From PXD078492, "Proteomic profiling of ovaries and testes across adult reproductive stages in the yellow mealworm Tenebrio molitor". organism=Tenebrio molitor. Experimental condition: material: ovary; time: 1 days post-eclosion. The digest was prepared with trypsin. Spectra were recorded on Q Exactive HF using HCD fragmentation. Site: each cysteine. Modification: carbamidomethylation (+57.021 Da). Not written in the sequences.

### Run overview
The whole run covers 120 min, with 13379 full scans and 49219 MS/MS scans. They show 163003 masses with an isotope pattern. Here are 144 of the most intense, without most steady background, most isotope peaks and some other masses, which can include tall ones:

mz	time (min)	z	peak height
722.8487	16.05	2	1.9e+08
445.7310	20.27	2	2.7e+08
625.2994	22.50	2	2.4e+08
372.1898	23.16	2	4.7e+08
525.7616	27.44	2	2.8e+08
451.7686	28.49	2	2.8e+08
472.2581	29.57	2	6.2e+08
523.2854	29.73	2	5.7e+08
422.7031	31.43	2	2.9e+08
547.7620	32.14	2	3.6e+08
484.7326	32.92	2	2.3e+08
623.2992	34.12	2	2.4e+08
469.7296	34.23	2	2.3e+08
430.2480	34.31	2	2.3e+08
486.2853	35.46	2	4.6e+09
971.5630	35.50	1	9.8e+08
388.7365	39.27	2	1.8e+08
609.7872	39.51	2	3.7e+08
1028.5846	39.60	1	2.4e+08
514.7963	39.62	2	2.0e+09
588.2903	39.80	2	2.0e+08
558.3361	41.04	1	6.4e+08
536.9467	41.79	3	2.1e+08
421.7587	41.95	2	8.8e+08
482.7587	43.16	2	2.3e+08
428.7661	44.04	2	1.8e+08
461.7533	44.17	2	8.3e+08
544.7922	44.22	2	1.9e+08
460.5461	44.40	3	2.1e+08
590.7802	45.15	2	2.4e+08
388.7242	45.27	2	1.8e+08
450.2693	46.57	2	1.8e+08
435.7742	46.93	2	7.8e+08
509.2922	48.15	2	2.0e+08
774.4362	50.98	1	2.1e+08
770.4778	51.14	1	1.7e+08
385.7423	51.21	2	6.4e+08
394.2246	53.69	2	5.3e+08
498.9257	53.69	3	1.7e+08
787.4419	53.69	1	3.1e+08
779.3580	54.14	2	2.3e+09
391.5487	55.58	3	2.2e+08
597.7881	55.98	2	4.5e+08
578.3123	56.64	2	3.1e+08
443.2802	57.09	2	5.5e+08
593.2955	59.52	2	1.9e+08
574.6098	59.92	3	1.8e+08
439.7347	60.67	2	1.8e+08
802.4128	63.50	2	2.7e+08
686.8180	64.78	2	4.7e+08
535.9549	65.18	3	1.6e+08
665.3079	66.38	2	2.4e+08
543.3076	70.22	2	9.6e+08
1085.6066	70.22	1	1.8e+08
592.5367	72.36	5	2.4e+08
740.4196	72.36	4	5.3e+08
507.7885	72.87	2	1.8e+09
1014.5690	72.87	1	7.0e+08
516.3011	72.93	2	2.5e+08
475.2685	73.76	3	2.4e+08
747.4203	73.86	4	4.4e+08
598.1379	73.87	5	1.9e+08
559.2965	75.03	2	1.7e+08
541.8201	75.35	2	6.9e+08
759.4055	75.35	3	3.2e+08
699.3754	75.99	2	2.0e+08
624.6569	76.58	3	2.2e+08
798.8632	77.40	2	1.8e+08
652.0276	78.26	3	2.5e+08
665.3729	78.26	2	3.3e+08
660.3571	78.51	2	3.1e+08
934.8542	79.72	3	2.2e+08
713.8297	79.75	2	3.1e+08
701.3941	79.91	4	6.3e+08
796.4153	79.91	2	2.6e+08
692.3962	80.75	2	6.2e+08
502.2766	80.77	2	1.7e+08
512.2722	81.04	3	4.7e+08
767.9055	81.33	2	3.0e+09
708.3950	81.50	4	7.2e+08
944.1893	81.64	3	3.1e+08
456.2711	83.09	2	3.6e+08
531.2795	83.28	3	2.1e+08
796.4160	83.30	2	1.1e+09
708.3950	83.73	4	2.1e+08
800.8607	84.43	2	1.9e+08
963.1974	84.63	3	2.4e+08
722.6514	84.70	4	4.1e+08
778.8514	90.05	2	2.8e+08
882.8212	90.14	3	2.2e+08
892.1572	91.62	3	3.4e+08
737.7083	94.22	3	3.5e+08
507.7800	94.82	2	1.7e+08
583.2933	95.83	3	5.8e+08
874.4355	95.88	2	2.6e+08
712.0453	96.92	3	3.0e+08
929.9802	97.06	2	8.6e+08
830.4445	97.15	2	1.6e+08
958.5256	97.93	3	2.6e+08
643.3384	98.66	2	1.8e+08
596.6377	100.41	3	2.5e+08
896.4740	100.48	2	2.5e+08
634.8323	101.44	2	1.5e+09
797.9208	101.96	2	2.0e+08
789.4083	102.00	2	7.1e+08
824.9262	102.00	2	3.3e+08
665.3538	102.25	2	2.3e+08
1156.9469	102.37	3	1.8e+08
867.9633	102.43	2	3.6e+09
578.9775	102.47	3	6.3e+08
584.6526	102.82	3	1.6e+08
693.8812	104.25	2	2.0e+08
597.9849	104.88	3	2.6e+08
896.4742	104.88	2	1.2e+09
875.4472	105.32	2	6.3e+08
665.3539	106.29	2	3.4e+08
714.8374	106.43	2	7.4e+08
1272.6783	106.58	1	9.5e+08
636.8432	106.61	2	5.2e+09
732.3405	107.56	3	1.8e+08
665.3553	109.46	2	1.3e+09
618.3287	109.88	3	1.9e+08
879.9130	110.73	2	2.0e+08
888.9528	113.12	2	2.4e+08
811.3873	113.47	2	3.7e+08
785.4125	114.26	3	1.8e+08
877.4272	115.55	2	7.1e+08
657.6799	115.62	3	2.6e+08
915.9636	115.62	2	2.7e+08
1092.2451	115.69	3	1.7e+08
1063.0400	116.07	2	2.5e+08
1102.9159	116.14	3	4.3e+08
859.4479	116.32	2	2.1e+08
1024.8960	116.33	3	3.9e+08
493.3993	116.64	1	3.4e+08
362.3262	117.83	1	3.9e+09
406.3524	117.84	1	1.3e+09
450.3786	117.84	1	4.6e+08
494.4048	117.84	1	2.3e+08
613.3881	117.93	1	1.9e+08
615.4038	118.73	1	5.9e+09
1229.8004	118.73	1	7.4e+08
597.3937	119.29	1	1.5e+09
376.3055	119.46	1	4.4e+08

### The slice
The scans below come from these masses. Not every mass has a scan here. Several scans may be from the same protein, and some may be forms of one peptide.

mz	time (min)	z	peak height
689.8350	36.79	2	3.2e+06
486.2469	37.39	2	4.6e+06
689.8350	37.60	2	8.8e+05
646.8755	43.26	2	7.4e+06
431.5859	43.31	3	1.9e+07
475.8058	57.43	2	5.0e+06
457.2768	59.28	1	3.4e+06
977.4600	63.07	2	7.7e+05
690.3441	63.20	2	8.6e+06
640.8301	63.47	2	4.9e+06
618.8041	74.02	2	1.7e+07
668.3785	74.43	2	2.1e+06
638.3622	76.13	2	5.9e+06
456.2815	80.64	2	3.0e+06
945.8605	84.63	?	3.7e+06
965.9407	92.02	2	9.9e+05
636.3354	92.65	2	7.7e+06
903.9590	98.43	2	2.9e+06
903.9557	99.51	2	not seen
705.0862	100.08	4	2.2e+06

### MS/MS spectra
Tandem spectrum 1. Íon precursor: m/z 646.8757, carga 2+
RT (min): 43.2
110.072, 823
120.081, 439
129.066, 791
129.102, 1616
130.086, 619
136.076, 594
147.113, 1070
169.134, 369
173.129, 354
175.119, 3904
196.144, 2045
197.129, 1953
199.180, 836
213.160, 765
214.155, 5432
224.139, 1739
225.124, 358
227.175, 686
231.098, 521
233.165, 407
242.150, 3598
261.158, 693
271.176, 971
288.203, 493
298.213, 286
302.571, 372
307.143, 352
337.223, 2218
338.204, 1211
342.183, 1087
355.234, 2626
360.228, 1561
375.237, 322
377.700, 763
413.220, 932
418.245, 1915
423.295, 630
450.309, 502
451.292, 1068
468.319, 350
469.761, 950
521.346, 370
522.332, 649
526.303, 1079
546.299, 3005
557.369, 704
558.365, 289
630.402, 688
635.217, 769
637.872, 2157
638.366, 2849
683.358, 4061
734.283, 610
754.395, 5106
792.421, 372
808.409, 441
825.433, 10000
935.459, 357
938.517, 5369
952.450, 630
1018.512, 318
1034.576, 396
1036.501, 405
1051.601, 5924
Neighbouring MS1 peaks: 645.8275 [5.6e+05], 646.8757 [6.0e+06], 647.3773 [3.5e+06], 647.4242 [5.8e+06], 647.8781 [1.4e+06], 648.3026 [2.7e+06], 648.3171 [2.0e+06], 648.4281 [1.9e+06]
Likeliest peptide: QILIAAHGNSLR
Posterior probability: 99%
Protein: Phosphoglycerate mutase (GEV33_006672, A0A8J6HLC7)
What each peak is: immonium H = 110.072, y1 = 175.119, internal IL-CO = 199.180, a2 = 214.155, b2-H2O = 224.139, b2-NH3 = 225.124, internal IL = 227.175, b2 = 242.150, y2-NH3 = 271.176, y2 = 288.203, internal LIA = 298.213, b3-H2O = 337.223, b3-NH3 = 338.204, y6 2+ = 342.183, b3 = 355.234, y3 = 375.237, y7 2+ = 377.700, y8 2+ = 413.220, b4-H2O = 450.309, b4-NH3 = 451.292, b4 = 468.319, y9 2+ = 469.761, b5-H2O = 521.346, b5-NH3 = 522.332, y10 2+ = 526.303, y5 = 546.299, precursor-H2O 2+ = 637.872, precursor-NH3 2+ = 638.366, y6 = 683.358, y7 = 754.395, y8-NH3 = 808.409, y8 = 825.433, y9 = 938.517, y10-NH3 = 1034.576, y10 = 1051.601

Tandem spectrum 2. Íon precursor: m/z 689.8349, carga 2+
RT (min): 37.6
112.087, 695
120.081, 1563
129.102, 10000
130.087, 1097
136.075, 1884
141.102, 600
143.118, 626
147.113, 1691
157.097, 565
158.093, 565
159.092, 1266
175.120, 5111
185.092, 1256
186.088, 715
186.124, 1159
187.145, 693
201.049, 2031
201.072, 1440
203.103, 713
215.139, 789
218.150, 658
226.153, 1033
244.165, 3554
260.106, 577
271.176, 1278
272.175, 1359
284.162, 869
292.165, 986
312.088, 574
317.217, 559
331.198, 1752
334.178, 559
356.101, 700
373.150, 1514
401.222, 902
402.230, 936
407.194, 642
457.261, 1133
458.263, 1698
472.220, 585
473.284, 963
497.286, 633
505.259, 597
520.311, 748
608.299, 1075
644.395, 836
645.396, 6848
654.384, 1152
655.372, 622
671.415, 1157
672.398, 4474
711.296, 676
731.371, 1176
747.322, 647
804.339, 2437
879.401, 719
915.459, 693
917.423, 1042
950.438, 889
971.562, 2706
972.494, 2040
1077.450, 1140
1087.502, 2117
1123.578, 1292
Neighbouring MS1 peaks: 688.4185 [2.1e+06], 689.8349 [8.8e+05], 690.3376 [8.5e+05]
Likeliest peptide: YKDGPSPDQFPK
Posterior probability: 99%
Protein: Phosphoglycerate mutase (GEV33_006672, A0A8J6HLC7)
What each peak is: immonium F = 120.081, y1-H2O = 129.102, y1-NH3 = 130.087, immonium Y = 136.075, y1 = 147.113, y2-H2O = 226.153, y2 = 244.165, b2 = 292.165, b3 = 407.194, y11 2+ = 608.299, y6 = 731.371, y8 = 915.459, y10 = 1087.502

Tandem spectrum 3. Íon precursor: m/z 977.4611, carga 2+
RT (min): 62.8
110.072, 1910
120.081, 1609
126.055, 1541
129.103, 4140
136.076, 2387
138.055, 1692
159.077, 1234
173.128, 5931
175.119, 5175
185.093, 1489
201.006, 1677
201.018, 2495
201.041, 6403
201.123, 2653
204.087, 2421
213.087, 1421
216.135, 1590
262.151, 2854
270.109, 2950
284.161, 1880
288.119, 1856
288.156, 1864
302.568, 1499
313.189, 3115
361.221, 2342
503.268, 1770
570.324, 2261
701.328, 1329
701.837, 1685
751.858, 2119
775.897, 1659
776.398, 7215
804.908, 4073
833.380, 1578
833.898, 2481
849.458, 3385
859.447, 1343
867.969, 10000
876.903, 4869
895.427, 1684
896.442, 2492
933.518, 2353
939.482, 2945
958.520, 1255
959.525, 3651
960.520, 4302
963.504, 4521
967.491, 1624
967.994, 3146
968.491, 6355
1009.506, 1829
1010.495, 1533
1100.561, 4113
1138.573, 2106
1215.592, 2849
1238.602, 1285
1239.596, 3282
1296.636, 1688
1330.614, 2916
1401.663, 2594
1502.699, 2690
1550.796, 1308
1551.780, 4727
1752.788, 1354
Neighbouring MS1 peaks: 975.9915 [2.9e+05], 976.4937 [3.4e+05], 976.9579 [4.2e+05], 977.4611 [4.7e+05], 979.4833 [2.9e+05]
Likeliest peptide: TVSYTADDHNGFNAVVSR selected as M+1
Posterior probability: 99%
Protein: Uncharacterized protein (GEV33_010056, A0A8J6LB46)
What each peak is: immonium H = 110.072, immonium F = 120.081, immonium Y = 136.076, a2 = 173.128, y1 = 175.119, b2 = 201.123, y2 = 262.151, internal TAD-H2O = 270.109, internal TAD = 288.119, b3 = 288.156, y3 = 361.221, y13 2+ = 701.328, y14 2+ = 751.858, y15 2+ = 833.380, y8 = 849.458, y16 2+ = 876.903, y9 = 963.504, y10 = 1100.561, y11 = 1215.592, y12 = 1330.614, y13 = 1401.663, y14 = 1502.699, y16 = 1752.788

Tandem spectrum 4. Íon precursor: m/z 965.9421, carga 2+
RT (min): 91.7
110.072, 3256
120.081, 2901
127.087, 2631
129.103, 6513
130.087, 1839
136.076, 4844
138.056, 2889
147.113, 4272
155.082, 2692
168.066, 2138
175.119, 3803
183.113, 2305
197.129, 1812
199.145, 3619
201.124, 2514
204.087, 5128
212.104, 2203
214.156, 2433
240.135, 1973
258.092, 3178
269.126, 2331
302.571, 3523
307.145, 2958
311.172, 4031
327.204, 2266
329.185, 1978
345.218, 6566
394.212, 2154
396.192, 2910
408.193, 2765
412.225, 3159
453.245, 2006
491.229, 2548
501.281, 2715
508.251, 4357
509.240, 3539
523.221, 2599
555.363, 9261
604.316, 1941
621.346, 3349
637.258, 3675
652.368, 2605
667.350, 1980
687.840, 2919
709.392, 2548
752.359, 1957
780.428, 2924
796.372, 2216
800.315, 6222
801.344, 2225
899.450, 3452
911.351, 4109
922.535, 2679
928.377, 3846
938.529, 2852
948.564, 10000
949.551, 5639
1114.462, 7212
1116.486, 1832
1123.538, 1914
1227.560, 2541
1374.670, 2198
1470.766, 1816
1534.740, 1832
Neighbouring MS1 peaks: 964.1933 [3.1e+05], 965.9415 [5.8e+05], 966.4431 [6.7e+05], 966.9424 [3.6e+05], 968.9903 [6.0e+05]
Likeliest peptide: VTQFNNLWQYNDTCK
Posterior probability: 99%
Protein: Beta-lactamase-like protein 2 homolog (GEV33_014088, A0A8J6L6V0)
What each peak is: immonium F = 120.081, y1-H2O = 129.103, y1-NH3 = 130.087, immonium Y = 136.076, y1 = 147.113, b2-H2O = 183.113, b2 = 201.124, y2 = 307.145, b3-H2O = 311.172, b3 = 329.185, y3 = 408.193, internal TQFN = 491.229, y4 = 523.221, y5 = 637.258, y6 = 800.315, y7-NH3 = 911.351, y7 = 928.377, y8 = 1114.462, y9 = 1227.560

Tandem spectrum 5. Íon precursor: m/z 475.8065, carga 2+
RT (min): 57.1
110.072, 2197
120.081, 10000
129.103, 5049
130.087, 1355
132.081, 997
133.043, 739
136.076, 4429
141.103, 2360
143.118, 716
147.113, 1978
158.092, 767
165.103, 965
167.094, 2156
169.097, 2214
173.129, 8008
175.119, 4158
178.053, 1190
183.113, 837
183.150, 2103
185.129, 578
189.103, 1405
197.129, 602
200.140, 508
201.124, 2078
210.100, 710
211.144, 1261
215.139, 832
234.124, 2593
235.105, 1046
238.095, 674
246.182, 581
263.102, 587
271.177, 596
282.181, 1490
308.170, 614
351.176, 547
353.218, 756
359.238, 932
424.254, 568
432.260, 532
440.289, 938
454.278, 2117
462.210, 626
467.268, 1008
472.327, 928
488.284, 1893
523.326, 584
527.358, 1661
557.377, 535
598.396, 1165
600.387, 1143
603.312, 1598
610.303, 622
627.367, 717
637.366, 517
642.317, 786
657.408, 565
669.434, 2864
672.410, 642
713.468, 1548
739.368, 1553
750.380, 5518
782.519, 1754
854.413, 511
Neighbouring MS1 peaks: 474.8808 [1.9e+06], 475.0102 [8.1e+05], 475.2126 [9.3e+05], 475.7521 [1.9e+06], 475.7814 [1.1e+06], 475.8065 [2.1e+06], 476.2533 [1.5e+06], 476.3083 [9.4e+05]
Likeliest peptide: APLAAPALVK
Posterior probability: 99%
Protein: Uncharacterized protein (GEV33_010056, A0A8J6LB46)
What each peak is: y1-H2O = 129.103, y1-NH3 = 130.087, a2 = 141.103, y1 = 147.113, b2 = 169.097, y2 = 246.182, b3 = 282.181, b4 = 353.218, b5 = 424.254, y9 2+ = 440.289, y5 = 527.358, y6 = 598.396, y7 = 669.434, y8 = 782.519

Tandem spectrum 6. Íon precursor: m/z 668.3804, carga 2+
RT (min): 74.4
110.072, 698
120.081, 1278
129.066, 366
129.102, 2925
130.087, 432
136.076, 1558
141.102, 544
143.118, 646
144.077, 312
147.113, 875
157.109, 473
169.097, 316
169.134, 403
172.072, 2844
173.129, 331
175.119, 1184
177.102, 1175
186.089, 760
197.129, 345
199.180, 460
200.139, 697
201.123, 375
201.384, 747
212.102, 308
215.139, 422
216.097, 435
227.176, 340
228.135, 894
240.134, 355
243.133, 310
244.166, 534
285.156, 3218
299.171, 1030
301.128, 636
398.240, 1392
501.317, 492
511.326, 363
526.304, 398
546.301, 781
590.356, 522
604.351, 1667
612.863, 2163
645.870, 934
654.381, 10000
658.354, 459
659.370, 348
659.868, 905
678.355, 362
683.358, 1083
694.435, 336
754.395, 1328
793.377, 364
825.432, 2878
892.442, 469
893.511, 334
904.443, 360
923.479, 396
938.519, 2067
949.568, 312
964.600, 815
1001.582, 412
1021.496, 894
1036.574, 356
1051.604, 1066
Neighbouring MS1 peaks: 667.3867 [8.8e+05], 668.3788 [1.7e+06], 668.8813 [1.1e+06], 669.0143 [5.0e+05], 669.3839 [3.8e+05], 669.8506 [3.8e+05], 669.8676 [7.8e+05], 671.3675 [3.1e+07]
Relative to scan 1, the neutral mass is about 43.01 Da heavier. The peaks in common include scan 1's y1, y5, y6, y7, y8, y9, y10 and y10 2+. Moved by the same mass: scan 1's b2 to 285.156, b3 to 398.240, b4 to 511.326.
Likeliest peptide: (carb)-QILIAAHGNSLR
Posterior probability: 90%
Protein: Phosphoglycerate mutase (GEV33_006672, A0A8J6HLC7)
What each peak is: immonium H = 110.072, a1 = 144.077, y1-H2O = 157.109, b1 = 172.072, y1 = 175.119, b2 = 285.156, b3 = 398.240, b4 = 511.326, y10 2+ = 526.304, y5 = 546.301, precursor-H2O 2+ = 659.370, precursor-NH3 2+ = 659.868, y6 = 683.358, y7 = 754.395, y8 = 825.432, y9 = 938.519, y10 = 1051.604

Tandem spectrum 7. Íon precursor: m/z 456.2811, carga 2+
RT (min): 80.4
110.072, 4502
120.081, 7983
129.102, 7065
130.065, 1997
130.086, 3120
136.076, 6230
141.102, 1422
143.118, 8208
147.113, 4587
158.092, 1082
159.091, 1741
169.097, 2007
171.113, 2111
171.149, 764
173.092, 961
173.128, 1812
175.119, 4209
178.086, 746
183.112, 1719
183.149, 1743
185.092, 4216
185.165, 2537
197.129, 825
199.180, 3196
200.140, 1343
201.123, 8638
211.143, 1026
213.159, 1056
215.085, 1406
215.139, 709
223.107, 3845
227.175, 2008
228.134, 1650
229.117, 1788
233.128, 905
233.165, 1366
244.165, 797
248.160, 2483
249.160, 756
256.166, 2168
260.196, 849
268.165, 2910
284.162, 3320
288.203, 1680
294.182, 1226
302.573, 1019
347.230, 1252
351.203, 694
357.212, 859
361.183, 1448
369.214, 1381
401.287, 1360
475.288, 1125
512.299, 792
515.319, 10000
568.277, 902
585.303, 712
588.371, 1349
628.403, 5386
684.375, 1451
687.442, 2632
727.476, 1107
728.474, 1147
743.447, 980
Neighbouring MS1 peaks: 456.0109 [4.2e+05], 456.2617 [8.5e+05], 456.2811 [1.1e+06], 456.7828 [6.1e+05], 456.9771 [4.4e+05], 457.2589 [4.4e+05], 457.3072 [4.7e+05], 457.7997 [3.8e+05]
Likeliest peptide: (ac)-AAVIPAVTK
Posterior probability: 99%
Protein: Beta-lactamase-like protein 2 homolog (GEV33_014088, A0A8J6L6V0)
What each peak is: y1-H2O = 129.102, y1-NH3 = 130.086, y1 = 147.113, b2 = 185.092, y4-NH3 2+ = 201.123, y2 = 248.160, y5-H2O 2+ = 249.160, a3 = 256.166, internal PAV = 268.165, b3 = 284.162, y3 = 347.230, internal PAVT = 369.214, y5 = 515.319, y6 = 628.403, y7 = 727.476

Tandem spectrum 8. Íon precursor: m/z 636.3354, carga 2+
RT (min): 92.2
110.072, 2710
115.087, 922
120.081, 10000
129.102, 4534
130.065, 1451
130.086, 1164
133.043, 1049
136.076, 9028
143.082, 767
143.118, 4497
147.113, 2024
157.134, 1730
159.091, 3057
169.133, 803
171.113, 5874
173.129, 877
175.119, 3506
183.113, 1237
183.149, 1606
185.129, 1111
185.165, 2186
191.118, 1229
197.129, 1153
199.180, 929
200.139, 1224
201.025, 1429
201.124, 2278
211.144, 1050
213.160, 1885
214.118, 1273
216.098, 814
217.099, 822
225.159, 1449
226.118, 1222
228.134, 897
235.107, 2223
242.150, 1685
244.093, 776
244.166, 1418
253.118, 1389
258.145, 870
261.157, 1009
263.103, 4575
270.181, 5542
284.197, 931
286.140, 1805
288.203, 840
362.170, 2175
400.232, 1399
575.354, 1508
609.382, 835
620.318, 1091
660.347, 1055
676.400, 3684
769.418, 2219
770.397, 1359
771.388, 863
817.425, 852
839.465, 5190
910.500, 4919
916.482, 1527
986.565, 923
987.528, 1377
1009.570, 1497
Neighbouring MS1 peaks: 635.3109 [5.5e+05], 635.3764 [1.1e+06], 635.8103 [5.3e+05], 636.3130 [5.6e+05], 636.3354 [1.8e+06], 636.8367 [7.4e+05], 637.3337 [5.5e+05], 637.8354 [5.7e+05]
Likeliest peptide: FDVAYTSVLTR
Posterior probability: 99%
Protein: Phosphoglycerate mutase (GEV33_006672, A0A8J6HLC7)
What each peak is: immonium F = 120.081, immonium Y = 136.076, y1 = 175.119, a2 = 235.107, b2 = 263.103, internal DVA = 286.140, b3 = 362.170, y5 = 575.354, y6 = 676.400, y7 = 839.465, y8 = 910.500, y9 = 1009.570

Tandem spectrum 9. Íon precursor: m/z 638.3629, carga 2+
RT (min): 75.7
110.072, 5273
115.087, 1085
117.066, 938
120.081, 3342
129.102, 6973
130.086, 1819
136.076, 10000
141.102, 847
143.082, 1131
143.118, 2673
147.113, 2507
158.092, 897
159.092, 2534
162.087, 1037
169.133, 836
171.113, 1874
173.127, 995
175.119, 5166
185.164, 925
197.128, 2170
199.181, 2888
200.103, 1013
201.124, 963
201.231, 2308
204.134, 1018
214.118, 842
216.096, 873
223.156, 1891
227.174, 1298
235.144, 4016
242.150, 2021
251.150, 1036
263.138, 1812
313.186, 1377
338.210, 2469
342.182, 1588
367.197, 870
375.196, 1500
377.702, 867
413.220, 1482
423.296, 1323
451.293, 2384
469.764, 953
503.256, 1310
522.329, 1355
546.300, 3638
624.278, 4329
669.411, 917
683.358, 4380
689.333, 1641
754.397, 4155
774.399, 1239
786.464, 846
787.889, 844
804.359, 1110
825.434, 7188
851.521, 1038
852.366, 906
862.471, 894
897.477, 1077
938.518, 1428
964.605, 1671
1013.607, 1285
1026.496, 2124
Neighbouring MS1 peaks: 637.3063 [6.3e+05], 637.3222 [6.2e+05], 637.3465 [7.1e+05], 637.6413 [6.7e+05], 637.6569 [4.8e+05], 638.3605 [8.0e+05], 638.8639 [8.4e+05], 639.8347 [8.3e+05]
Against scan 1, this peptide measures about 17.03 Da lighter. Recurring here: that scan's y6, y6 2+, y7, y7 2+, y8, y8 2+, y9 and y9 2+. Moved by the same mass: scan 1's b3 to 338.210, b4 to 451.293.
Likeliest peptide: (pyro)-QILIAAHGNSLR
Posterior probability: 99%
Protein: Phosphoglycerate mutase (GEV33_006672, A0A8J6HLC7)
What each peak is: immonium H = 110.072, y1-NH3 = 158.092, y1 = 175.119, a2 = 197.128, b3 = 338.210, y6 2+ = 342.182, y7 2+ = 377.702, y8 2+ = 413.220, a4 = 423.296, b4 = 451.293, y9 2+ = 469.764, b5 = 522.329, y5 = 546.300, y6 = 683.358, y7 = 754.397, y8 = 825.434, y9 = 938.518

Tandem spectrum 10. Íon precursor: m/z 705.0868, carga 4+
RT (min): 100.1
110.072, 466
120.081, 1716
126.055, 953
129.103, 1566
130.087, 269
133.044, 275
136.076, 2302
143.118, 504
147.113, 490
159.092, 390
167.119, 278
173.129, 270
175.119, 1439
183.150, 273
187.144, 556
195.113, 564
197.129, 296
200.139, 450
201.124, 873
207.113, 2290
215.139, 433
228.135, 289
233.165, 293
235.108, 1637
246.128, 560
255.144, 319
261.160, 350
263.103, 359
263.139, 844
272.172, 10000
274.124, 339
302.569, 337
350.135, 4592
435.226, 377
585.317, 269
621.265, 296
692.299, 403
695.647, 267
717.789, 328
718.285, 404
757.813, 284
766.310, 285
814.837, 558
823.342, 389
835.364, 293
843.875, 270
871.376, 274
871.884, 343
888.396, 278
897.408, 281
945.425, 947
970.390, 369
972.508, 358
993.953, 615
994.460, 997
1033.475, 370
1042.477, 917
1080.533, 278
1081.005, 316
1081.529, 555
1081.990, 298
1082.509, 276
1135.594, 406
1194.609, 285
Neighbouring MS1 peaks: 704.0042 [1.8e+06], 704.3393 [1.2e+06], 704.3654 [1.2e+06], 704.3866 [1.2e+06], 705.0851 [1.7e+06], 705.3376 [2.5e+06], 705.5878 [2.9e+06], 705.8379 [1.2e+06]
Likeliest peptide: SFDIPPPPMEADHSYYENIVKDPR
Posterior probability: 50%
Protein: Phosphoglycerate mutase (GEV33_006672, A0A8J6HLC7), if the peptide is right
What each peak is: immonium H = 110.072, immonium F = 120.081, immonium Y = 136.076, internal PP-CO = 167.119, y1 = 175.119, internal PP = 195.113, internal NI-CO = 200.139, a2 = 207.113, internal NI = 228.135, b2 = 235.108, y2-NH3 = 255.144, internal FD = 263.103, y2 = 272.172, b3 = 350.135, y18 2+ = 1081.005

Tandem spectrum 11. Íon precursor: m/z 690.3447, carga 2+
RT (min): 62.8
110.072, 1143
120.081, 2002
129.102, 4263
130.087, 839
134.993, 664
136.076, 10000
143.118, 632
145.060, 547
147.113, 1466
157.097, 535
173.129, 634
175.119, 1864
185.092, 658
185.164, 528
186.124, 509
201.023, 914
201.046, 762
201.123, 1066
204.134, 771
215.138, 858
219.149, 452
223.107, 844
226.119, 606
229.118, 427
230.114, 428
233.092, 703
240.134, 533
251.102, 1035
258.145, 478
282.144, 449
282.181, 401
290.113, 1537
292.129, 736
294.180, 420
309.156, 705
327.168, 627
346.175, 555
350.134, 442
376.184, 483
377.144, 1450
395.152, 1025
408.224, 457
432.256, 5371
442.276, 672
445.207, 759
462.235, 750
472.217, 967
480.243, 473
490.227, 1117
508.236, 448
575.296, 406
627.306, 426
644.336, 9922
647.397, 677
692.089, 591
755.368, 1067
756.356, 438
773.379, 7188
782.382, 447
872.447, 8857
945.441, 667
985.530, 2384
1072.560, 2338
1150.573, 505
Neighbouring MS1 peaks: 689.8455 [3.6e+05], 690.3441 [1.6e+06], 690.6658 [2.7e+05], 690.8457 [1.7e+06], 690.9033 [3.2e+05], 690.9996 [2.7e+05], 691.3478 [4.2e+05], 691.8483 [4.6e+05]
Likeliest peptide: GSYSLVEPDGTVR
Posterior probability: 99%
Protein: Uncharacterized protein (GEV33_010056, A0A8J6LB46)
What each peak is: immonium Y = 136.076, b2 = 145.060, internal SL-CO = 173.129, y1 = 175.119, internal SL = 201.123, internal SY-CO = 223.107, internal VE = 229.118, internal SY-H2O = 233.092, internal GTV-H2O = 240.134, internal SY = 251.102, internal GTV = 258.145, b3-H2O = 290.113, b4-H2O = 377.144, b4 = 395.152, y4 = 432.256, a5 = 480.243, b5-H2O = 490.227, b5 = 508.236, y6-NH3 = 627.306, y6 = 644.336, y7-H2O = 755.368, y7-NH3 = 756.356, y7 = 773.379, y8 = 872.447, y9 = 985.530, y10 = 1072.560

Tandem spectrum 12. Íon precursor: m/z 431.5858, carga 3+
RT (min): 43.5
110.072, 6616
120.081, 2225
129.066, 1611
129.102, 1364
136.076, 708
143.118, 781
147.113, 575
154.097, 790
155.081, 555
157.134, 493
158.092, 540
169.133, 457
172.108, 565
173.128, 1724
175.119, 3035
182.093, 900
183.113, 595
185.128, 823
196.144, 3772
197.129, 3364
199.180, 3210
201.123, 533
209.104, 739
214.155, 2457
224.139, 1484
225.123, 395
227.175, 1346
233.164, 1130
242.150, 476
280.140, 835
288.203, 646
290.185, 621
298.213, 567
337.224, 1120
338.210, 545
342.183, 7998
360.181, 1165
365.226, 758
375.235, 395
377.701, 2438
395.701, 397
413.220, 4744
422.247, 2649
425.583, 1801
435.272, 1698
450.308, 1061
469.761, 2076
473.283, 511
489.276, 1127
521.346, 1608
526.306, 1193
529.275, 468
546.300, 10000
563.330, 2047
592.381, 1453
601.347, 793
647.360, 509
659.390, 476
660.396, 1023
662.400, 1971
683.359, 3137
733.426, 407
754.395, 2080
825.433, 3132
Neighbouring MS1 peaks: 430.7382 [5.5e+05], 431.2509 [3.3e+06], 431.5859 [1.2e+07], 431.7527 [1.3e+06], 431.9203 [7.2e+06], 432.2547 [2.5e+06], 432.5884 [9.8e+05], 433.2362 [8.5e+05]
Same neutral mass as scan 1, at another charge and at about the same time. Recurring here: scan 1's y6, y6 2+, y7, y7 2+, y8, y8 2+, y9 2+ and y10 2+.
Likeliest peptide: QILIAAHGNSLR
Posterior probability: 99%
Protein: Phosphoglycerate mutase (GEV33_006672, A0A8J6HLC7)
What each peak is: immonium H = 110.072, internal IA-CO = 157.134, y1-NH3 = 158.092, internal SL-CO = 173.128, y1 = 175.119, internal SL-H2O = 183.113, internal IA = 185.128, internal IL-CO = 199.180, internal SL = 201.123, internal AH = 209.104, a2 = 214.155, b2-H2O = 224.139, b2-NH3 = 225.123, internal IL = 227.175, b2 = 242.150, internal AAH = 280.140, y2 = 288.203, internal LIA = 298.213, b3-H2O = 337.224, b3-NH3 = 338.210, y6 2+ = 342.183, b7-H2O 2+ = 365.226, y3 = 375.235, y7 2+ = 377.701, y8 2+ = 413.220, precursor-H2O 3+ = 425.583, b4-H2O = 450.308, y9 2+ = 469.761, y4 = 489.276, b5-H2O = 521.346, y10 2+ = 526.306, y5-NH3 = 529.275, y5 = 546.300, b6-H2O = 592.381, y6 = 683.359, y7 = 754.395, y8 = 825.433

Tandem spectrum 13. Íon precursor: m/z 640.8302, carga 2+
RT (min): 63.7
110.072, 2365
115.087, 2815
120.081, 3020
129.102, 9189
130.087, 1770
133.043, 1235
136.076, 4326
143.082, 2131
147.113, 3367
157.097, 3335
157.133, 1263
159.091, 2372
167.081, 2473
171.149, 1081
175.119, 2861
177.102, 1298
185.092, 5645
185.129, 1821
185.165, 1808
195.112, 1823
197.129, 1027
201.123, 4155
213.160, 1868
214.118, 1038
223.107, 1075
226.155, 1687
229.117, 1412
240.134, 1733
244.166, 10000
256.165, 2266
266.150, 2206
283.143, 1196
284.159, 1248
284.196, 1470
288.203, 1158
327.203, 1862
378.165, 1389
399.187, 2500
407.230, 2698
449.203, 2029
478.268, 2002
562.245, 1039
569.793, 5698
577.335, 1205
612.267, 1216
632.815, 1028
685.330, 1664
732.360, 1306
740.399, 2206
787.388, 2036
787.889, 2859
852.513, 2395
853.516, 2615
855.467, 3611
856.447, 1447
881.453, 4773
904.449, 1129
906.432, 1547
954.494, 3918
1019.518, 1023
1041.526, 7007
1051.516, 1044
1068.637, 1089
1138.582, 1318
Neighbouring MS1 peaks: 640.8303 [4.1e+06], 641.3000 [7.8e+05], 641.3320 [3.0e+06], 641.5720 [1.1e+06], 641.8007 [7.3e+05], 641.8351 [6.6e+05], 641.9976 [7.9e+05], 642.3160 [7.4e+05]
Likeliest peptide: AAPSVDYVAYPK
Posterior probability: 99%
Protein: Uncharacterized protein (GEV33_010056, A0A8J6LB46)
What each peak is: a2 = 115.087, y1-H2O = 129.102, y1-NH3 = 130.087, immonium Y = 136.076, b2 = 143.082, y1 = 147.113, y2-H2O = 226.155, b3 = 240.134, y2 = 244.166, internal PSV-H2O = 266.150, internal PSV = 284.159, internal VDY = 378.165, internal PSVD = 399.187, y3 = 407.230, internal DYVA = 449.203, y4 = 478.268, y10 2+ = 569.793, y5 = 577.335, y6 = 740.399, y8 = 954.494, y9 = 1041.526, y10 = 1138.582

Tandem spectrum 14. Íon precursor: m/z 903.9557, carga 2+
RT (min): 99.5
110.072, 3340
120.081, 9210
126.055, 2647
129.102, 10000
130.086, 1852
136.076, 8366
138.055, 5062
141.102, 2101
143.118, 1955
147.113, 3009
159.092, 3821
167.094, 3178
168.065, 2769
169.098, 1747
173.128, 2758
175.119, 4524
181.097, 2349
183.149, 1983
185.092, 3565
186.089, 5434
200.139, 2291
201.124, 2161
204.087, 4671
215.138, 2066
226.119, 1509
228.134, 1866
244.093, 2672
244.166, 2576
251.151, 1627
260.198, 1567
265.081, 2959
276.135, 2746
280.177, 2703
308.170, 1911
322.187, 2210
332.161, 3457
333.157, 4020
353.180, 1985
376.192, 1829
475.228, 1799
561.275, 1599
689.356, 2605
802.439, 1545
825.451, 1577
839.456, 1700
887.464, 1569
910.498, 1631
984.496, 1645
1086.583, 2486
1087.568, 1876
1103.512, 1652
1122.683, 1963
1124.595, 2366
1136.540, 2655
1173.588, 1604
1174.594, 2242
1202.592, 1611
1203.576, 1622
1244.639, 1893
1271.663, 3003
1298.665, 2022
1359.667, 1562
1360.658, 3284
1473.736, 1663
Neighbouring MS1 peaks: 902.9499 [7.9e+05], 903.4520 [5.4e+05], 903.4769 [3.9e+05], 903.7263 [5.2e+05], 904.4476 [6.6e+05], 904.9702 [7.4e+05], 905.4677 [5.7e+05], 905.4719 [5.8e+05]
Likeliest peptide: DAGYKFDVAYTSVLTR selected as M+1
Posterior probability: 60%
Protein: Phosphoglycerate mutase (GEV33_006672, A0A8J6HLC7), if the peptide is right
What each peak is: immonium F = 120.081, immonium Y = 136.076, y1 = 175.119, b3 = 244.093, b9-H2O 2+ = 475.228, y7 = 839.456, y8 = 910.498, y10 = 1124.595, y11 = 1271.663

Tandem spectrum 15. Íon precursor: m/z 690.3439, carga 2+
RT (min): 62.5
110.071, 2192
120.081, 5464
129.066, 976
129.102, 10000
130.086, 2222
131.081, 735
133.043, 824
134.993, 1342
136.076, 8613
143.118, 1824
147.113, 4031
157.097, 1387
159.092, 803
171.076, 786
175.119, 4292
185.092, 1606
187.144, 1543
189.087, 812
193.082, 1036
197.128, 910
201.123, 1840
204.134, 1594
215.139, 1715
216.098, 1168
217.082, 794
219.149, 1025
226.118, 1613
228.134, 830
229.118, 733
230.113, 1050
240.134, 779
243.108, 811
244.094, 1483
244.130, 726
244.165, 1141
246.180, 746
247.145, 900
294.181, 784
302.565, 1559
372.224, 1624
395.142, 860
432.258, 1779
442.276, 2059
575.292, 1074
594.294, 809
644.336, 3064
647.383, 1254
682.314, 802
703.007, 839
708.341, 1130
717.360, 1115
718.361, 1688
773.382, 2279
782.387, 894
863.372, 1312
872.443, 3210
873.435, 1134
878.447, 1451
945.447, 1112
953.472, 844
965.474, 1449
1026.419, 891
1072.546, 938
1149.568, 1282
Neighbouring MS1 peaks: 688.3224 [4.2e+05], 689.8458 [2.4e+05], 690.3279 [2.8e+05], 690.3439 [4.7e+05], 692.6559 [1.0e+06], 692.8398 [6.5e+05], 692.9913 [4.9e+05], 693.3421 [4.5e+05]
Same precursor as scan 11 and at about the same time. The peaks in common include that scan's y1, y4, y6, y7, y8 and y10.
Likeliest peptide: GSYSLVEPDGTVR
Posterior probability: 99%
Protein: Uncharacterized protein (GEV33_010056, A0A8J6LB46)
What each peak is: immonium Y = 136.076, y1 = 175.119, y4 = 432.258, y6 = 644.336, y7 = 773.382, y8 = 872.443, y10 = 1072.546

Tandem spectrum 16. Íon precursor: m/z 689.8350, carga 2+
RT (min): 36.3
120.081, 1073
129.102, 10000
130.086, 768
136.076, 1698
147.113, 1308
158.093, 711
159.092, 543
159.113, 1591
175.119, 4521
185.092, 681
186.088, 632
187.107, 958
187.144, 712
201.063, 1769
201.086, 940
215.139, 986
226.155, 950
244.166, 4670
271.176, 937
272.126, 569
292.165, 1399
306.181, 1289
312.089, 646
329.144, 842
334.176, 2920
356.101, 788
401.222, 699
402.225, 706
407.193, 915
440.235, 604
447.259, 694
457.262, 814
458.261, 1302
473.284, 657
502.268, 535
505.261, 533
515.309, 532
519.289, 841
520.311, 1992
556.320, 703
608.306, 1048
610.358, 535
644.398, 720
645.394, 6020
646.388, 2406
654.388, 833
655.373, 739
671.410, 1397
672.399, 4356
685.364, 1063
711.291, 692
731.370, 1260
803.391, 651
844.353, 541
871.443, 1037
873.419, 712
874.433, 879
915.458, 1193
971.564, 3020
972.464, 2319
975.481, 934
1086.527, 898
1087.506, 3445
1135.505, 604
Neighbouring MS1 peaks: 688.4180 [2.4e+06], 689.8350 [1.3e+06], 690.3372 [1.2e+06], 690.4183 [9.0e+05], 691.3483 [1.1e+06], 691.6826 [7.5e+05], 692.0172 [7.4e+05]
The same precursor as scan 2. The peaks in common include that scan's b2, b3, y1, y2, y6, y8, y10 and y11 2+.
Likeliest peptide: YKDGPSPDQFPK
Posterior probability: 99%
Protein: Phosphoglycerate mutase (GEV33_006672, A0A8J6HLC7)
What each peak is: immonium F = 120.081, y1-H2O = 129.102, y1-NH3 = 130.086, immonium Y = 136.076, y1 = 147.113, y2-H2O = 226.155, y2 = 244.166, b2 = 292.165, b3 = 407.193, y4-NH3 = 502.268, y4 = 519.289, y11 2+ = 608.306, y6 = 731.370, y8 = 915.458, y10 = 1087.506, b10 = 1135.505

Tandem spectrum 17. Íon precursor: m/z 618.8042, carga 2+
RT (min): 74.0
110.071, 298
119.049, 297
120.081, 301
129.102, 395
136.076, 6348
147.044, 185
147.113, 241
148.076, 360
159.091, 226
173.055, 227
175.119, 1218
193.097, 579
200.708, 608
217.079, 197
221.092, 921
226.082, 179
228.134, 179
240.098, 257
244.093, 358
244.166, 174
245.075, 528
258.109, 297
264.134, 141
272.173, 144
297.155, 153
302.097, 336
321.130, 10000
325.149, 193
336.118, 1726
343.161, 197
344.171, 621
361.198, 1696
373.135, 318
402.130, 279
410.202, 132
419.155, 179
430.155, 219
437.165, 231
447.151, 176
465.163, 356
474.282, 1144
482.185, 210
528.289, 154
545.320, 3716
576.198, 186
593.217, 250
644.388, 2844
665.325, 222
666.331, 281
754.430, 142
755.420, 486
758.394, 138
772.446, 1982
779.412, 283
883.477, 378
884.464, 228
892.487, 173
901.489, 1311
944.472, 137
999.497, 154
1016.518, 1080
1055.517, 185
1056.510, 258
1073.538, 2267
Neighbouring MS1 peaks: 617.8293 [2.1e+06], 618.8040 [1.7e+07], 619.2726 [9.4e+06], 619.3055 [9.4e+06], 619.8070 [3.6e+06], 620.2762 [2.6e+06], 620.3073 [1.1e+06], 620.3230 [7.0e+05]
Likeliest peptide: YGDEQVAIWR
Posterior probability: 99%
Protein: Phosphoglycerate mutase (GEV33_006672, A0A8J6HLC7)
What each peak is: immonium Y = 136.076, immonium W = 159.091, internal GD = 173.055, y1 = 175.119, a2 = 193.097, b2 = 221.092, internal QV = 228.134, internal EQ-H2O = 240.098, internal DE = 245.075, internal EQ = 258.109, internal GDE = 302.097, b3 = 336.118, y2-NH3 = 344.171, y2 = 361.198, internal DEQ = 373.135, internal GDEQ = 430.155, a4 = 437.165, b4-H2O = 447.151, b4 = 465.163, y3 = 474.282, y4-NH3 = 528.289, y4 = 545.320, b5-NH3 = 576.198, b5 = 593.217, y5 = 644.388, y6-NH3 = 755.420, y6 = 772.446, y7-H2O = 883.477, y7-NH3 = 884.464, y7 = 901.489, y8-NH3 = 999.497, y8 = 1016.518, y9-H2O = 1055.517, y9-NH3 = 1056.510, y9 = 1073.538

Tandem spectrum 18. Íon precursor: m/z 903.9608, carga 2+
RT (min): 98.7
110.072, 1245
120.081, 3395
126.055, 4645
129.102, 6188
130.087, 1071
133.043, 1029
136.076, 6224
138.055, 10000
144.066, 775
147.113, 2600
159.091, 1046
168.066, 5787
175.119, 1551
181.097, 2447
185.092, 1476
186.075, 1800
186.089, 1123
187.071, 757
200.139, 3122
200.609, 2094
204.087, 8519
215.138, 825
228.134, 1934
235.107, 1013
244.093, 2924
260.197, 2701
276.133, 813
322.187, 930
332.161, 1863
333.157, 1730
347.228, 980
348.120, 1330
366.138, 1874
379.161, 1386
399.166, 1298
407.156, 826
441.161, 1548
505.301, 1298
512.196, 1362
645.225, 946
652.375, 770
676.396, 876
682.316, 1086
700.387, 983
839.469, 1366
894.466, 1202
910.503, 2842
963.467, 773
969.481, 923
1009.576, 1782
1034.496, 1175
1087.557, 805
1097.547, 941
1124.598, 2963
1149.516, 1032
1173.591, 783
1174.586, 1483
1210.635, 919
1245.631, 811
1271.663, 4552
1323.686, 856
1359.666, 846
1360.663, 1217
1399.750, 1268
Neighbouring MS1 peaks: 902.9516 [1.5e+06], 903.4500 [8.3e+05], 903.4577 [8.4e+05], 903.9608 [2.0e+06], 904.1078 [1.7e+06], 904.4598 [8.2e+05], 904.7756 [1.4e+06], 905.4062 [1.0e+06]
Likeliest peptide: DAGYKFDVAYTSVLTR selected as M+1
Posterior probability: 99%
Protein: Phosphoglycerate mutase (GEV33_006672, A0A8J6HLC7)
What each peak is: immonium F = 120.081, immonium Y = 136.076, y1 = 175.119, b2 = 187.071, b3 = 244.093, a4 = 379.161, b4 = 407.156, y6 = 676.396, b6 = 682.316, y12 2+ = 700.387, y7 = 839.469, precursor-H2O 2+ = 894.466, y8 = 910.503, y9 = 1009.576, y10 = 1124.598, y11 = 1271.663, y12 = 1399.750

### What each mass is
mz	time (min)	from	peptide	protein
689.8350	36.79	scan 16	YKDGPSPDQFPK	Phosphoglycerate mutase (A0A8J6HLC7)
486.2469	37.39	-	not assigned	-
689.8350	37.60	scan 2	YKDGPSPDQFPK	Phosphoglycerate mutase (A0A8J6HLC7)
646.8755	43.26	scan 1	QILIAAHGNSLR	Phosphoglycerate mutase (A0A8J6HLC7)
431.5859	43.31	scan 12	QILIAAHGNSLR	Phosphoglycerate mutase (A0A8J6HLC7)
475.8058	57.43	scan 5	APLAAPALVK	Uncharacterized protein (A0A8J6LB46)
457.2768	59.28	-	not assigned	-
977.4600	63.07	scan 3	TVSYTADDHNGFNAVVSR selected as M+1	Uncharacterized protein (A0A8J6LB46)
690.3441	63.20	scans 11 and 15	GSYSLVEPDGTVR	Uncharacterized protein (A0A8J6LB46)
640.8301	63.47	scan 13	AAPSVDYVAYPK	Uncharacterized protein (A0A8J6LB46)
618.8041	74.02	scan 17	YGDEQVAIWR	Phosphoglycerate mutase (A0A8J6HLC7)
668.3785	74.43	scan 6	(carb)-QILIAAHGNSLR	Phosphoglycerate mutase (A0A8J6HLC7)
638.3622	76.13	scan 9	(pyro)-QILIAAHGNSLR	Phosphoglycerate mutase (A0A8J6HLC7)
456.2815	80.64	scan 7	(ac)-AAVIPAVTK	Beta-lactamase-like protein 2 homolog (A0A8J6L6V0)
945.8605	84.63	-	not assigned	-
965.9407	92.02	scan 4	VTQFNNLWQYNDTCK	Beta-lactamase-like protein 2 homolog (A0A8J6L6V0)
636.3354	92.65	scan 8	FDVAYTSVLTR	Phosphoglycerate mutase (A0A8J6HLC7)
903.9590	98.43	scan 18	DAGYKFDVAYTSVLTR selected as M+1	Phosphoglycerate mutase (A0A8J6HLC7)
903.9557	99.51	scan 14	DAGYKFDVAYTSVLTR selected as M+1 (uncertain)	Phosphoglycerate mutase (A0A8J6HLC7), if the peptide is right
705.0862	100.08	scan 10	SFDIPPPPMEADHSYYENIVKDPR (uncertain)	Phosphoglycerate mutase (A0A8J6HLC7), if the peptide is right

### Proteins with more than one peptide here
- Scans 1, 2, 6, 8, 9, 12, 16, 17 and 18: 5 peptides of Phosphoglycerate mutase (GEV33_006672, A0A8J6HLC7). These scans cover residues 47-62, 107-116, 142-153 and 181-192 of its 256 residues. Scans 10 and 14 may belong here too.
- Scans 3, 5, 11, 13 and 15: 4 peptides of Uncharacterized protein (GEV33_010056, A0A8J6LB46). These scans cover residues 581-602 and 631-661 of its 741 residues.
- Scans 4 and 7: 2 peptides of Beta-lactamase-like protein 2 homolog (GEV33_014088, A0A8J6L6V0). These scans cover residues 2-10 and 271-285 of its 287 residues.